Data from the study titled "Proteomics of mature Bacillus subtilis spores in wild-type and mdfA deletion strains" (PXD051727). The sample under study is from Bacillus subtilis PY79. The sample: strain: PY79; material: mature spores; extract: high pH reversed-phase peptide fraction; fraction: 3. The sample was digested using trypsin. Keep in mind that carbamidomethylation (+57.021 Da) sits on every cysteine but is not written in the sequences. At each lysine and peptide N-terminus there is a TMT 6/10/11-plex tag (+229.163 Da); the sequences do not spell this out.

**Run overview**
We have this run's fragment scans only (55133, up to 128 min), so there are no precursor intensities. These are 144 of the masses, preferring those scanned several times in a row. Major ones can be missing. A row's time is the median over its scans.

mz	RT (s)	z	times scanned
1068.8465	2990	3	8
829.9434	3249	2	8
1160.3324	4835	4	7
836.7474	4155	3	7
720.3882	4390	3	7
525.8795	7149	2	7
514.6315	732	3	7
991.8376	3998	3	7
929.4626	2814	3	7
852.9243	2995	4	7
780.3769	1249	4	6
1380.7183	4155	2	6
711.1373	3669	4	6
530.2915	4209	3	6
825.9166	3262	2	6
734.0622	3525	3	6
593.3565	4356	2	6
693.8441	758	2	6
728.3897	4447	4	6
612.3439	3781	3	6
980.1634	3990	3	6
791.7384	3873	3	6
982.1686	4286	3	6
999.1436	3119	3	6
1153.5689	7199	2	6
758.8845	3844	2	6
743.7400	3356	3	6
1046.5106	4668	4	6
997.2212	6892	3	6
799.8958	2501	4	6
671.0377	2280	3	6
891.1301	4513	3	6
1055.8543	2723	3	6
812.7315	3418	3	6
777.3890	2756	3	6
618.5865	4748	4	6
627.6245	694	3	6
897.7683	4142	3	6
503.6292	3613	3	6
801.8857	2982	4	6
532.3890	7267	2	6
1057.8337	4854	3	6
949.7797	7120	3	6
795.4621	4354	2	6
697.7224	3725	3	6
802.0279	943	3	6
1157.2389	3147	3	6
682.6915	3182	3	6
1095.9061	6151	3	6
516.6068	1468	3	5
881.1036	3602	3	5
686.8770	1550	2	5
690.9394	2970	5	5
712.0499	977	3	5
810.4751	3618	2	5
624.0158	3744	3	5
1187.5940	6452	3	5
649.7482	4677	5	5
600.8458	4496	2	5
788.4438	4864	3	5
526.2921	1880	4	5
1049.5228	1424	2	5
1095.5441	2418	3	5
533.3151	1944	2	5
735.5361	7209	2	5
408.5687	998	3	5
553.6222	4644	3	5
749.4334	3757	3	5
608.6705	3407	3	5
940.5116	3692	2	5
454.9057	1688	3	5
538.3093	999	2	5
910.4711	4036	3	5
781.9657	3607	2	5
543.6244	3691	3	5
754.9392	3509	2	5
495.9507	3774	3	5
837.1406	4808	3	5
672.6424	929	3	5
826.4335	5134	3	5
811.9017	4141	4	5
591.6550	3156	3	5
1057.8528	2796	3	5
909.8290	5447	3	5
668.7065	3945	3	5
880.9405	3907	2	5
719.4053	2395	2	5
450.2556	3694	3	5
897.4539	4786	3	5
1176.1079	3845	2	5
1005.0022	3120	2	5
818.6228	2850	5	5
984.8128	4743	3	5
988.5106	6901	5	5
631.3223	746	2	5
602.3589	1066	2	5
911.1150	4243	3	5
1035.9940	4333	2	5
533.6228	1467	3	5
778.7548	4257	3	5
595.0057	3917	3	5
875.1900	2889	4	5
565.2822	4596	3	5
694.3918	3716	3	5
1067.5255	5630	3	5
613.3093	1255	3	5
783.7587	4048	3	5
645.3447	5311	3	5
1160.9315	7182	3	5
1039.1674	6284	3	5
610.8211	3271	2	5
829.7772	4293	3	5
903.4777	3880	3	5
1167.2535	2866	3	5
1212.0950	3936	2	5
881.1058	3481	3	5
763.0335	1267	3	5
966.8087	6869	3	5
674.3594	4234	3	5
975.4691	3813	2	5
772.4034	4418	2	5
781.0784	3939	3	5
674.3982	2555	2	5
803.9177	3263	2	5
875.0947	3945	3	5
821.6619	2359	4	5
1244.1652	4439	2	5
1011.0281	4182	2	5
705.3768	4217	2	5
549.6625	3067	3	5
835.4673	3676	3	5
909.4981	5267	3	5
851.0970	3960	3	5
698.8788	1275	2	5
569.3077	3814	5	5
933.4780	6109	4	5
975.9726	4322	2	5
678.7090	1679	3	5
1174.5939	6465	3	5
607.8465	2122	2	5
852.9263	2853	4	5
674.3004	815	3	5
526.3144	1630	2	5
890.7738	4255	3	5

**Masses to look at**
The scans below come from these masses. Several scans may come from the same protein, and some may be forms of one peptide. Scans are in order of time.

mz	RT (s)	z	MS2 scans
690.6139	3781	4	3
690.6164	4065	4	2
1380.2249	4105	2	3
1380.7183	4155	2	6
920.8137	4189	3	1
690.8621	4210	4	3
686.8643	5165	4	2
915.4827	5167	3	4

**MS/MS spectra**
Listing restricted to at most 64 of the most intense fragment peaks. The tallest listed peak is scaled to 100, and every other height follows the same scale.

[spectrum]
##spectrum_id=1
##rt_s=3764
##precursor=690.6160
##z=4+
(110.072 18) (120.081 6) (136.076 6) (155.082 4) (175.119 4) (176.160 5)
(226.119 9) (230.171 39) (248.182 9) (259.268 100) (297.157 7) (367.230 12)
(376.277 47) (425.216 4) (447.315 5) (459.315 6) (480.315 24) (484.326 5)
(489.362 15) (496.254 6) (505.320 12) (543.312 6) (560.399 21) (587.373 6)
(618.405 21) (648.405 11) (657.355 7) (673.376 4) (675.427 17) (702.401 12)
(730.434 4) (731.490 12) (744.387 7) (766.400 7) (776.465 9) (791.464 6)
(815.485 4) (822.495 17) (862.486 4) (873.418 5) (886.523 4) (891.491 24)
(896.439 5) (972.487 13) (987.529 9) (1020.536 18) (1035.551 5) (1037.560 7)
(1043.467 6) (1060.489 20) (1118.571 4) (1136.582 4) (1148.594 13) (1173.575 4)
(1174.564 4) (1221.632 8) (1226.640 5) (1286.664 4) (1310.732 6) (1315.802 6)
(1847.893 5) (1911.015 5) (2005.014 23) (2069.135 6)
Fragment assignments: 376.277 [y1] | 766.400 [y4] | 543.312 [b3] | 657.355 [b4] | 744.387 [b5] | 1060.489 [b8] | 1173.575 [b9] | 1286.664 [b10] | 459.315 [y2-CH4SO] | 587.373 [y3-CH4SO] | 702.401 [y4-CH4SO] | 815.485 [y5-CH4SO] | 886.523 [y6-CH4SO] | 1310.732 [y11-CH4SO] | 1911.015 [y16-H2O] | 1043.467 [b8-NH3] | 230.171 [intact tag]
Top candidate: ANQNSSNDLLVPGAAQAIDQM(+15.99)K - 90%

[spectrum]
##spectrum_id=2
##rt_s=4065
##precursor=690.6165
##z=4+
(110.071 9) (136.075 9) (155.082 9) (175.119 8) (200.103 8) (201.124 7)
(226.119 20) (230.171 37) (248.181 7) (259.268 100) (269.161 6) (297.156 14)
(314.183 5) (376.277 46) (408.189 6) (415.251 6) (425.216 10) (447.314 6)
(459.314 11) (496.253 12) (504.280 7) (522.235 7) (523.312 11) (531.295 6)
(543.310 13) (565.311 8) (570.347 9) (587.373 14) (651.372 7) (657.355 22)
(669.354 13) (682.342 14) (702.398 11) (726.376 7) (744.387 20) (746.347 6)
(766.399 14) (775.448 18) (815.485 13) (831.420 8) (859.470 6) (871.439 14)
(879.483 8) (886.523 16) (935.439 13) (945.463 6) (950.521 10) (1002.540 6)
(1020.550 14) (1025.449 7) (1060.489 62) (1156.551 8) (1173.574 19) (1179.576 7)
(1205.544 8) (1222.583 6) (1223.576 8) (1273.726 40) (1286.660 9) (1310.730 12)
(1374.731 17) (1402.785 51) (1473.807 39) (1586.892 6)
The same precursor as scan 1, but 5 min later. Recurring here: that scan's b3, b4, b5, b8, b9, b10, y1 and y4.
Fragment assignments: 376.277 [y1] | 523.312 [y2] | 651.372 [y3] | 766.399 [y4] | 879.483 [y5] | 950.521 [y6] | 1374.731 [y11] | 1473.807 [y12] | 1586.892 [y13] | 415.251 [b2] | 543.310 [b3] | 657.355 [b4] | 744.387 [b5] | 831.420 [b6] | 945.463 [b7] | 1060.489 [b8] | 1173.574 [b9] | 1286.660 [b10] | 459.314 [y2-CH4SO] | 587.373 [y3-CH4SO] | 702.398 [y4-CH4SO] | 815.485 [y5-CH4SO] | 886.523 [y6-CH4SO] | 1310.730 [y11-CH4SO] | 726.376 [b5-H2O] | 1156.551 [b9-NH3] | 200.103 [internal GAA] | 226.119 [internal PGA] | 297.156 [internal PGAA] | 425.216 [internal PGAAQ] | 496.253 [internal PGAAQA] | 230.171 [intact tag]
Top candidate: ANQNSSNDLLVPGAAQAIDQM(+15.99)K - 99%

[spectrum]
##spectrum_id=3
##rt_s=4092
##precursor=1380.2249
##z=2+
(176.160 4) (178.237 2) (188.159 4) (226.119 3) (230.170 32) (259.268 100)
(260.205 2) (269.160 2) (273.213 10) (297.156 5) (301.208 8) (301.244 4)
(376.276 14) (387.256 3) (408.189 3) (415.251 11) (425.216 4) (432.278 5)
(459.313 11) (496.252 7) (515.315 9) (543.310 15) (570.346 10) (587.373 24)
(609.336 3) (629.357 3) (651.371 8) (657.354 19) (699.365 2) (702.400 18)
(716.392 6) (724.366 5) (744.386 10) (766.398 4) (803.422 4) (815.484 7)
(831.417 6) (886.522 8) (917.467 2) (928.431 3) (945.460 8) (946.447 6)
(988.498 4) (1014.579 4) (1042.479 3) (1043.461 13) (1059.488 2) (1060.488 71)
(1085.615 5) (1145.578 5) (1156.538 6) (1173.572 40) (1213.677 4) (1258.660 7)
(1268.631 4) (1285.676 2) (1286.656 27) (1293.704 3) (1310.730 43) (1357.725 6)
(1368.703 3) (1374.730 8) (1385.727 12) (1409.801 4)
The same neutral mass as scan 1, in a different charge state, but 5 min later. Shared peaks include that scan's b3, b4, b5, b8, b9, b10, y1 and y4.
Fragment assignments: 376.276 [y1] | 651.371 [y3] | 766.398 [y4] | 1374.730 [y11] | 301.208 [b1] | 415.251 [b2] | 543.310 [b3] | 657.354 [b4] | 744.386 [b5] | 831.417 [b6] | 945.460 [b7] | 1060.488 [b8] | 1173.572 [b9] | 1286.656 [b10] | 1385.727 [b11] | 459.313 [y2-CH4SO] | 587.373 [y3-CH4SO] | 702.400 [y4-CH4SO] | 815.484 [y5-CH4SO] | 886.522 [y6-CH4SO] | 1014.579 [y7-CH4SO] | 1085.615 [y8-CH4SO] | 1213.677 [y10-CH4SO] | 1310.730 [y11-CH4SO] | 1409.801 [y12-CH4SO] | 928.431 [b7-NH3] | 1042.479 [b8-H2O] | 1043.461 [b8-NH3] | 1156.538 [b9-NH3] | 1368.703 [b11-NH3] | 273.213 [a1] | 387.256 [a2] | 515.315 [a3] | 629.357 [a4] | 716.392 [a5] | 803.422 [a6] | 917.467 [a7] | 1145.578 [a9] | 1258.660 [a10] | 1357.725 [a11] | 226.119 [internal PGA] | 297.156 [internal PGAA] | 425.216 [internal PGAAQ] | 496.252 [internal PGAAQA] | 230.170 [intact tag]
Top candidate: ANQNSSNDLLVPGAAQAIDQM(+15.99)K - 99%

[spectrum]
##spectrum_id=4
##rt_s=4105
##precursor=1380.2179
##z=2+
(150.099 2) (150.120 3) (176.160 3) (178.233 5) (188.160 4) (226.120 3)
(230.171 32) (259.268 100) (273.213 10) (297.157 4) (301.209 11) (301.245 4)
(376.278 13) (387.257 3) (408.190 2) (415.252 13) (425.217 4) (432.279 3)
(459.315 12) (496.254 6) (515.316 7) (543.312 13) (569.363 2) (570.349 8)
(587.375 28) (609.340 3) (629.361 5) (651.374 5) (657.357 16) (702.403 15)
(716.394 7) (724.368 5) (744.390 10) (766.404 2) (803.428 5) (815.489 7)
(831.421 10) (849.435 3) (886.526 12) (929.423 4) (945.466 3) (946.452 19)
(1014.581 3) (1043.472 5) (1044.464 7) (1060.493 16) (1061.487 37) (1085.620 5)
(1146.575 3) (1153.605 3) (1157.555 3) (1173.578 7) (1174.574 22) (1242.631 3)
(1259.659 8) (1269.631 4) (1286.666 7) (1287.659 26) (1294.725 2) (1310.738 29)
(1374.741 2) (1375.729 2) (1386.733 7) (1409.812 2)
Same neutral mass as scan 1, in a different charge state, but 6 min later. Recurring here: that scan's b3, b4, b5, b8, b9, b10, y1 and y4.
Fragment assignments: 376.278 [y1] | 651.374 [y3] | 766.404 [y4] | 1374.741 [y11] | 301.209 [b1] | 415.252 [b2] | 543.312 [b3] | 657.357 [b4] | 744.390 [b5] | 831.421 [b6] | 945.466 [b7] | 1060.493 [b8] | 1173.578 [b9] | 1286.666 [b10] | 459.315 [y2-CH4SO] | 587.375 [y3-CH4SO] | 702.403 [y4-CH4SO] | 815.489 [y5-CH4SO] | 886.526 [y6-CH4SO] | 1014.581 [y7-CH4SO] | 1085.620 [y8-CH4SO] | 1259.659 [y10-H2O] | 1310.738 [y11-CH4SO] | 1409.812 [y12-CH4SO] | 1043.472 [b8-NH3] | 1269.631 [b10-NH3] | 273.213 [a1] | 387.257 [a2] | 515.316 [a3] | 629.361 [a4] | 716.394 [a5] | 803.428 [a6] | 226.120 [internal PGA] | 297.157 [internal PGAA] | 425.217 [internal PGAAQ] | 496.254 [internal PGAAQA] | 230.171 [intact tag]
Top candidate: ANQNSSNDLLVPGAAQAIDQM(+15.99)K - 99%

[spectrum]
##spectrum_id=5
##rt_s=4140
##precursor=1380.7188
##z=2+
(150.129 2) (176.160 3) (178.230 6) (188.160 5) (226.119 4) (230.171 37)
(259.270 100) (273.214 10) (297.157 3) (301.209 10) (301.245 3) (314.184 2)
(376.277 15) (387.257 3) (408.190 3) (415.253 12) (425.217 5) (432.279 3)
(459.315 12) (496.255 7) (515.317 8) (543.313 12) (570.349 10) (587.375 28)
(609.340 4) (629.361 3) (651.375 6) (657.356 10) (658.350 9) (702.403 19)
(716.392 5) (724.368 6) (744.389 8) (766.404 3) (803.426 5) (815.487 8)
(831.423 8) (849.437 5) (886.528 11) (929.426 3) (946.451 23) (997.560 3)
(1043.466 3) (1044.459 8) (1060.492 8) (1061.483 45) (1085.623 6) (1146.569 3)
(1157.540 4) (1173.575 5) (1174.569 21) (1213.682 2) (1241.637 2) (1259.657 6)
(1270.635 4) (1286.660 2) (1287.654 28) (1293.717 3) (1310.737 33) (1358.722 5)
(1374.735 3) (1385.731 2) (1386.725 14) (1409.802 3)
Against scan 2, this peptide measures about 0.99 Da heavier. Recurring here: scan 2's b3, b4, b5, b6, y1, y3, y4 and y11. Shifted by that mass: scan 2's b7 to 946.451, b8 to 1061.483, b9 to 1174.569, b10 to 1287.654.
Fragment assignments: 376.277 [y1] | 651.375 [y3] | 766.404 [y4] | 1374.735 [y11] | 301.209 [b1] | 415.253 [b2] | 543.313 [b3] | 657.356 [b4] | 744.389 [b5] | 831.423 [b6] | 946.451 [b7] | 1061.483 [b8] | 1174.569 [b9] | 1287.654 [b10] | 1386.725 [b11] | 459.315 [y2-CH4SO] | 587.375 [y3-CH4SO] | 702.403 [y4-CH4SO] | 815.487 [y5-CH4SO] | 886.528 [y6-CH4SO] | 1085.623 [y8-CH4SO] | 1213.682 [y10-CH4SO] | 1259.657 [y10-H2O] | 1310.737 [y11-CH4SO] | 1409.802 [y12-CH4SO] | 929.426 [b7-NH3] | 1043.466 [b8-H2O] | 1044.459 [b8-NH3] | 1157.540 [b9-NH3] | 1270.635 [b10-NH3] | 273.214 [a1] | 387.257 [a2] | 515.317 [a3] | 629.361 [a4] | 716.392 [a5] | 803.426 [a6] | 1146.569 [a9] | 1358.722 [a11] | 226.119 [internal PGA] | 297.157 [internal PGAA] | 425.217 [internal PGAAQ] | 496.255 [internal PGAAQA] | 230.171 [intact tag]
Top candidate: ANQNSSN(+0.98)DLLVPGAAQAIDQM(+15.99)K - 99%

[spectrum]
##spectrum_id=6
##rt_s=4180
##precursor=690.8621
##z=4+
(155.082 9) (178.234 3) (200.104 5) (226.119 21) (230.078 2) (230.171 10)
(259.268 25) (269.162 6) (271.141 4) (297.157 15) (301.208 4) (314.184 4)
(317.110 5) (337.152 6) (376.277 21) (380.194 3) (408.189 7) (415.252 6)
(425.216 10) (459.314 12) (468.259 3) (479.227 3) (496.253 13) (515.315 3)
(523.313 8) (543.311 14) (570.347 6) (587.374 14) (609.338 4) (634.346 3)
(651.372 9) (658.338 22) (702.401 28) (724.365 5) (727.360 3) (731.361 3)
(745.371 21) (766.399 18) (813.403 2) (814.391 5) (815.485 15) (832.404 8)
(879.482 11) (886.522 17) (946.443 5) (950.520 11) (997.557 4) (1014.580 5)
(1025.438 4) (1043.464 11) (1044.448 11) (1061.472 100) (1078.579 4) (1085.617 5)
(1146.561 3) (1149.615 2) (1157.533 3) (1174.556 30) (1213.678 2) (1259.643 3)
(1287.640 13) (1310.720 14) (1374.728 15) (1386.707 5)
The same neutral mass as scan 5, at another charge. A modification may sit on another residue here, which would move the fragments between the two sites. Recurring here: that scan's b8, b9, b10, b11, y1, y3, y4 and y11.
Fragment assignments: 376.277 [y1] | 523.313 [y2] | 651.372 [y3] | 766.399 [y4] | 879.482 [y5] | 950.520 [y6] | 1078.579 [y7] | 1149.615 [y8] | 1374.728 [y11] | 301.208 [b1] | 415.252 [b2] | 543.311 [b3] | 658.338 [b4] | 745.371 [b5] | 832.404 [b6] | 946.443 [b7] | 1061.472 [b8] | 1174.556 [b9] | 1287.640 [b10] | 1386.707 [b11] | 459.314 [y2-CH4SO] | 587.374 [y3-CH4SO] | 634.346 [y3-NH3] | 702.401 [y4-CH4SO] | 815.485 [y5-CH4SO] | 886.522 [y6-CH4SO] | 1014.580 [y7-CH4SO] | 1085.617 [y8-CH4SO] | 1213.678 [y10-CH4SO] | 727.360 [b5-H2O] | 814.391 [b6-H2O] | 1043.464 [b8-H2O] | 1044.448 [b8-NH3] | 1157.533 [b9-NH3] | 515.315 [a3] | 1146.561 [a9] | 1259.643 [a10] | 155.082 [internal PG] | 200.104 [internal AQ] | 226.119 [internal PGA] | 230.078 [internal ND] | 271.141 [internal AAQ] | 297.157 [internal PGAA] | 317.110 [internal SND] | 425.216 [internal PGAAQ] | 496.253 [internal PGAAQA] | 230.171 [intact tag]
Top candidate: ANQN(+0.98)SSNDLLVPGAAQAIDQM(+15.99)K - 98%

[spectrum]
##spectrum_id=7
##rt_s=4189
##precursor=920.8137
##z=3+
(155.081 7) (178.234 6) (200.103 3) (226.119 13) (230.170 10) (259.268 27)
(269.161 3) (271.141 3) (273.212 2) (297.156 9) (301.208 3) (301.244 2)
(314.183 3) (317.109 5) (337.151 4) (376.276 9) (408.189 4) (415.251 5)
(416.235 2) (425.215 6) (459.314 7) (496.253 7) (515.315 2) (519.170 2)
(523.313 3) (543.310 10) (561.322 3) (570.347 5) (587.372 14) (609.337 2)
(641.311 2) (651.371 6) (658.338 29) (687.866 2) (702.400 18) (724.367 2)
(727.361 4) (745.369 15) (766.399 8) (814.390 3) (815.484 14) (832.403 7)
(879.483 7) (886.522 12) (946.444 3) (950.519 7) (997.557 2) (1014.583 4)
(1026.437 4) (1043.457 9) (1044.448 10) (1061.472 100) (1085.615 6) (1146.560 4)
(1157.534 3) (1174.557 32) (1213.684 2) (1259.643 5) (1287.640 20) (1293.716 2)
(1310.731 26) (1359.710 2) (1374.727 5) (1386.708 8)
The same neutral mass as scan 6, in a different charge state and at about the same time. Shared peaks include scan 6's b11, y1, y2, y3, y4, y5, y6 and y11.
Fragment assignments: 376.276 [y1] | 523.313 [y2] | 651.371 [y3] | 766.399 [y4] | 879.483 [y5] | 950.519 [y6] | 1374.727 [y11] | 687.866 [y11²⁺] | 301.208 [b1] | 415.251 [b2] | 543.310 [b3] | 658.338 [b4] | 745.369 [b5] | 832.403 [b6] | 946.444 [b7] | 1061.472 [b8] | 1174.557 [b9] | 1287.640 [b10] | 1386.708 [b11] | 459.314 [y2-CH4SO] | 587.372 [y3-CH4SO] | 702.400 [y4-CH4SO] | 815.484 [y5-CH4SO] | 886.522 [y6-CH4SO] | 1014.583 [y7-CH4SO] | 1085.615 [y8-CH4SO] | 1213.684 [y10-CH4SO] | 1310.731 [y11-CH4SO] | 641.311 [b4-NH3] | 727.361 [b5-H2O] | 814.390 [b6-H2O] | 1043.457 [b8-H2O] | 1044.448 [b8-NH3] | 1157.534 [b9-NH3] | 273.212 [a1] | 515.315 [a3] | 1146.560 [a9] | 1259.643 [a10] | 155.081 [internal PG] | 200.103 [internal AQ] | 226.119 [internal PGA] | 271.141 [internal AAQ] | 297.156 [internal PGAA] | 317.109 [internal SND] | 425.215 [internal PGAAQ] | 496.253 [internal PGAAQA] | 230.170 [intact tag]
Top candidate: ANQN(+0.98)SSNDLLVPGAAQAIDQM(+15.99)K - 98%

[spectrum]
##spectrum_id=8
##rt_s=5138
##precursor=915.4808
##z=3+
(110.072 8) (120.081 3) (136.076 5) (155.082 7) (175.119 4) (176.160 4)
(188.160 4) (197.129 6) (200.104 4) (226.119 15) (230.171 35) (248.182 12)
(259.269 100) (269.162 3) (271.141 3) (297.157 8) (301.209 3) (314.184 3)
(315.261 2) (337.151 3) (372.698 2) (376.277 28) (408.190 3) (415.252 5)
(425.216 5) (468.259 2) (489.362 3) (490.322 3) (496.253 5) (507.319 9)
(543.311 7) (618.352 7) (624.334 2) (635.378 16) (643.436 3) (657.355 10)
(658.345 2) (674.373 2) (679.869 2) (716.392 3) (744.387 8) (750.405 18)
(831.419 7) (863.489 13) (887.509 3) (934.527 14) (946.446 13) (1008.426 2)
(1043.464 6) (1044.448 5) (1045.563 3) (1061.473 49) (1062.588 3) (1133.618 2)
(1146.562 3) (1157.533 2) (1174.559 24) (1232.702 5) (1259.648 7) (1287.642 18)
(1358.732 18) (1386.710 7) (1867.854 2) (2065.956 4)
Relative to scan 7, this peptide measures about 16.00 Da lighter. Shared peaks include that scan's b2, b3, b7, b8, b9, b10, b11 and y1. Shifted by that mass: scan 7's y2 to 507.319, y3 to 635.378, y4 to 750.405, y5 to 863.489, y6 to 934.527.
Fragment assignments: 376.277 [y1] | 507.319 [y2] | 635.378 [y3] | 750.405 [y4] | 863.489 [y5] | 934.527 [y6] | 1062.588 [y7] | 1133.618 [y8] | 1358.732 [y11] | 679.869 [y11²⁺] | 301.209 [b1] | 415.252 [b2] | 543.311 [b3] | 657.355 [b4] | 744.387 [b5] | 831.419 [b6] | 946.446 [b7] | 1061.473 [b8] | 1174.559 [b9] | 1287.642 [b10] | 1386.710 [b11] | 618.352 [y3-NH3] | 1045.563 [y7-NH3] | 1043.464 [b8-H2O] | 1044.448 [b8-NH3] | 1157.533 [b9-NH3] | 716.392 [a5] | 1146.562 [a9] | 1259.648 [a10] | 155.082 [internal PG] | 197.129 [internal VP] | 200.104 [internal AQ] | 226.119 [internal PGA] | 271.141 [internal AAQ] | 297.157 [internal PGAA] | 425.216 [internal PGAAQ] | 496.253 [internal PGAAQA] | 230.171 [intact tag]
Top candidate: ANQNSSN(+0.98)DLLVPGAAQAIDQMK - 99%

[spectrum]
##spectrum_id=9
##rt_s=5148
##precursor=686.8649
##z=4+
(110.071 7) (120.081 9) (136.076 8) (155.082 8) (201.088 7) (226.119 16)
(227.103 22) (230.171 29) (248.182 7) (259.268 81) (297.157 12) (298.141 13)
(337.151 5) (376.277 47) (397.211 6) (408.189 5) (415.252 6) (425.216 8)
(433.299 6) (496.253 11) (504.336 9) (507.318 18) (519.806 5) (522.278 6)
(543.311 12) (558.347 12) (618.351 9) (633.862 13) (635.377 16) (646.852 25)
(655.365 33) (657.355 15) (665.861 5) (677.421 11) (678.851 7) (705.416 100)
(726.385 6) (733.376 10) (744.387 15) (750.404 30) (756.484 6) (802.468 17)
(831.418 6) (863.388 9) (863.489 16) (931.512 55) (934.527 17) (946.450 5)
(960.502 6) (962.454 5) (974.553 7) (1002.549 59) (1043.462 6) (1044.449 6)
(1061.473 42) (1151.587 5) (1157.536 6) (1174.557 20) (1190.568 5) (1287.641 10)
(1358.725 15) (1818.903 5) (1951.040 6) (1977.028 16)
Same neutral mass as scan 8, at another charge and at about the same time. The peaks in common include that scan's b10, y1, y2, y3, y4, y5, y6 and y11.
Fragment assignments: 376.277 [y1] | 507.318 [y2] | 635.377 [y3] | 750.404 [y4] | 863.489 [y5] | 934.527 [y6] | 1358.725 [y11] | 415.252 [b2] | 543.311 [b3] | 657.355 [b4] | 744.387 [b5] | 831.418 [b6] | 946.450 [b7] | 1061.473 [b8] | 1174.557 [b9] | 1287.641 [b10] | 618.351 [y3-NH3] | 733.376 [y4-NH3] | 1043.462 [b8-H2O] | 1044.449 [b8-NH3] | 1157.536 [b9-NH3] | 1977.028 [b18-H2O] | 226.119 [internal PGA] | 297.157 [internal PGAA] | 425.216 [internal PGAAQ] | 496.253 [internal PGAAQA] | 230.171 [intact tag]
Top candidate: ANQNSSN(+0.98)DLLVPGAAQAIDQMK - 99%

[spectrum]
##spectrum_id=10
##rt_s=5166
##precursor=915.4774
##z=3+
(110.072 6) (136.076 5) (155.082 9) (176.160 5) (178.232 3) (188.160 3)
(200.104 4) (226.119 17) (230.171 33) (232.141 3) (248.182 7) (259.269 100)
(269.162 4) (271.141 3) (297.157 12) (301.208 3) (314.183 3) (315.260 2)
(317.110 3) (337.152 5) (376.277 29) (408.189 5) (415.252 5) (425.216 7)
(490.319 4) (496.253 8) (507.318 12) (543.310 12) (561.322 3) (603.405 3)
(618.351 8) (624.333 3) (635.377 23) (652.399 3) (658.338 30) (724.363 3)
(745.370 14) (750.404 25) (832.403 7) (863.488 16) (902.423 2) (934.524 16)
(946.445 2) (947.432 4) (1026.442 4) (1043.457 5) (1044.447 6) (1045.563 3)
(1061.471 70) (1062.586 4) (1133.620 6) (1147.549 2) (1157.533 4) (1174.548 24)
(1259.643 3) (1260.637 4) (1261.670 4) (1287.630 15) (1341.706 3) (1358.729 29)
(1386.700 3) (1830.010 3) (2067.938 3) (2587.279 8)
The same precursor as scan 8 and at about the same time. A modification may sit on another residue here, which would move the fragments between the two sites. Recurring here: scan 8's y2, y3, y4, y5, y6, y7, y8 and y11.
Fragment assignments: 376.277 [y1] | 507.318 [y2] | 635.377 [y3] | 750.404 [y4] | 863.488 [y5] | 934.524 [y6] | 1062.586 [y7] | 1133.620 [y8] | 1261.670 [y10] | 1358.729 [y11] | 301.208 [b1] | 415.252 [b2] | 543.310 [b3] | 658.338 [b4] | 745.370 [b5] | 832.403 [b6] | 946.445 [b7] | 1061.471 [b8] | 1174.548 [b9] | 1287.630 [b10] | 1386.700 [b11] | 618.351 [y3-NH3] | 1045.563 [y7-NH3] | 1341.706 [y11-NH3] | 1043.457 [b8-H2O] | 1044.447 [b8-NH3] | 1157.533 [b9-NH3] | 1259.643 [a10] | 155.082 [internal PG] | 200.104 [internal AQ] | 226.119 [internal PGA] | 271.141 [internal AAQ] | 297.157 [internal PGAA] | 317.110 [internal SND] | 425.216 [internal PGAAQ] | 496.253 [internal PGAAQA] | 230.171 [intact tag] | 1260.637 [a10 iso1]
Top candidate: ANQN(+0.98)SSNDLLVPGAAQAIDQMK - 99%

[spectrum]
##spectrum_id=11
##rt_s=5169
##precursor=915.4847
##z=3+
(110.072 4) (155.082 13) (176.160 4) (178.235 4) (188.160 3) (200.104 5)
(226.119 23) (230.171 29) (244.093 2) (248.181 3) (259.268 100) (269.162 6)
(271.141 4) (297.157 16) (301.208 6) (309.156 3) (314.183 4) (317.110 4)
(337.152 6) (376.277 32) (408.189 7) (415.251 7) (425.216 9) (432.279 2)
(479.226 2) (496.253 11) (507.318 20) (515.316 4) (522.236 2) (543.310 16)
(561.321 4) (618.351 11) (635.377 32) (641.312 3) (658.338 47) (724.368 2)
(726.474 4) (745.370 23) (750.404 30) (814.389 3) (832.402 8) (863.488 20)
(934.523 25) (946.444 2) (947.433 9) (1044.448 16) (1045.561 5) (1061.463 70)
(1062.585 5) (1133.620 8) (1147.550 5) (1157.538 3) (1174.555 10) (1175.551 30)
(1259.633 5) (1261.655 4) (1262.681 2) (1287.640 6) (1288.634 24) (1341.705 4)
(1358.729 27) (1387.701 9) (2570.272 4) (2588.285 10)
Same neutral mass as scan 9, at another charge and at about the same time. A modification may sit on another residue here, which would move the fragments between the two sites. Recurring here: scan 9's b10, y1, y2, y3, y4, y5, y6 and y11.
Fragment assignments: 376.277 [y1] | 507.318 [y2] | 635.377 [y3] | 750.404 [y4] | 863.488 [y5] | 934.523 [y6] | 1062.585 [y7] | 1133.620 [y8] | 1358.729 [y11] | 301.208 [b1] | 415.251 [b2] | 543.310 [b3] | 658.338 [b4] | 745.370 [b5] | 832.402 [b6] | 946.444 [b7] | 1061.463 [b8] | 1174.555 [b9] | 1287.640 [b10] | 618.351 [y3-NH3] | 1045.561 [y7-NH3] | 1341.705 [y11-NH3] | 641.312 [b4-NH3] | 814.389 [b6-H2O] | 1044.448 [b8-NH3] | 1157.538 [b9-NH3] | 515.316 [a3] | 155.082 [internal PG] | 200.104 [internal AQ] | 226.119 [internal PGA] | 244.093 [internal QN(+0.98)] | 271.141 [internal AAQ] | 297.157 [internal PGAA] | 317.110 [internal SND] | 425.216 [internal PGAAQ] | 496.253 [internal PGAAQA] | 230.171 [intact tag]
Top candidate: ANQN(+0.98)SSNDLLVPGAAQAIDQMK - 99%

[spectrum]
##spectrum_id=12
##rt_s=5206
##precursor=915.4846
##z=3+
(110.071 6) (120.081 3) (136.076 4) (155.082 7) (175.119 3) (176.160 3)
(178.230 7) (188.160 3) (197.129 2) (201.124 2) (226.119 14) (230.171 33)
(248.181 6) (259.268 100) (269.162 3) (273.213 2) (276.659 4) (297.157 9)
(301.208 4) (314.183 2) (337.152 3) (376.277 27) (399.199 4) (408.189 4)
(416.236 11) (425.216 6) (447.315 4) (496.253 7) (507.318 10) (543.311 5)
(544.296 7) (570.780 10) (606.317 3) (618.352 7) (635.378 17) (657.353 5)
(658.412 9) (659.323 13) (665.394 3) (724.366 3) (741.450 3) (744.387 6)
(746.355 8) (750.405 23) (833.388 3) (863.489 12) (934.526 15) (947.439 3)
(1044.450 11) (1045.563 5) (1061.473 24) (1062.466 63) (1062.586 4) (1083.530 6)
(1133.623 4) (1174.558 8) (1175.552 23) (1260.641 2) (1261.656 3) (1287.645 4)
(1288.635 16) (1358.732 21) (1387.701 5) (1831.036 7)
The same precursor as scan 11. A modification may sit on another residue here, which would move the fragments between the two sites. Shared peaks include scan 11's y2, y3, y4, y5, y6, y7, y8 and y11.
Fragment assignments: 376.277 [y1] | 507.318 [y2] | 635.378 [y3] | 750.405 [y4] | 863.489 [y5] | 934.526 [y6] | 1062.586 [y7] | 1133.623 [y8] | 1358.732 [y11] | 301.208 [b1] | 543.311 [b3] | 657.353 [b4] | 744.387 [b5] | 1061.473 [b8] | 1174.558 [b9] | 1287.645 [b10] | 618.352 [y3-NH3] | 1045.563 [y7-NH3] | 1044.450 [b8-NH3] | 273.213 [a1] | 226.119 [internal PGA] | 297.157 [internal PGAA] | 425.216 [internal PGAAQ] | 496.253 [internal PGAAQA] | 230.171 [intact tag]
Top candidate: ANQNSSN(+0.98)DLLVPGAAQAIDQMK - 90%

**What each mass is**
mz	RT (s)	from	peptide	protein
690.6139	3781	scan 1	ANQNSSNDLLVPGAAQAIDQM(+15.99)K	sspB
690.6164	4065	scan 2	ANQNSSNDLLVPGAAQAIDQM(+15.99)K	sspB
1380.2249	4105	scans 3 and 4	ANQNSSNDLLVPGAAQAIDQM(+15.99)K	sspB
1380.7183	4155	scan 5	ANQNSSN(+0.98)DLLVPGAAQAIDQM(+15.99)K	sspB
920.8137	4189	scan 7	ANQN(+0.98)SSNDLLVPGAAQAIDQM(+15.99)K	sspB
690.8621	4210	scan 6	ANQN(+0.98)SSNDLLVPGAAQAIDQM(+15.99)K	sspB
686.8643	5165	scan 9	ANQNSSN(+0.98)DLLVPGAAQAIDQMK	sspB
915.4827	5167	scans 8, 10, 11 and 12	ANQNSSN(+0.98)DLLVPGAAQAIDQMK	sspB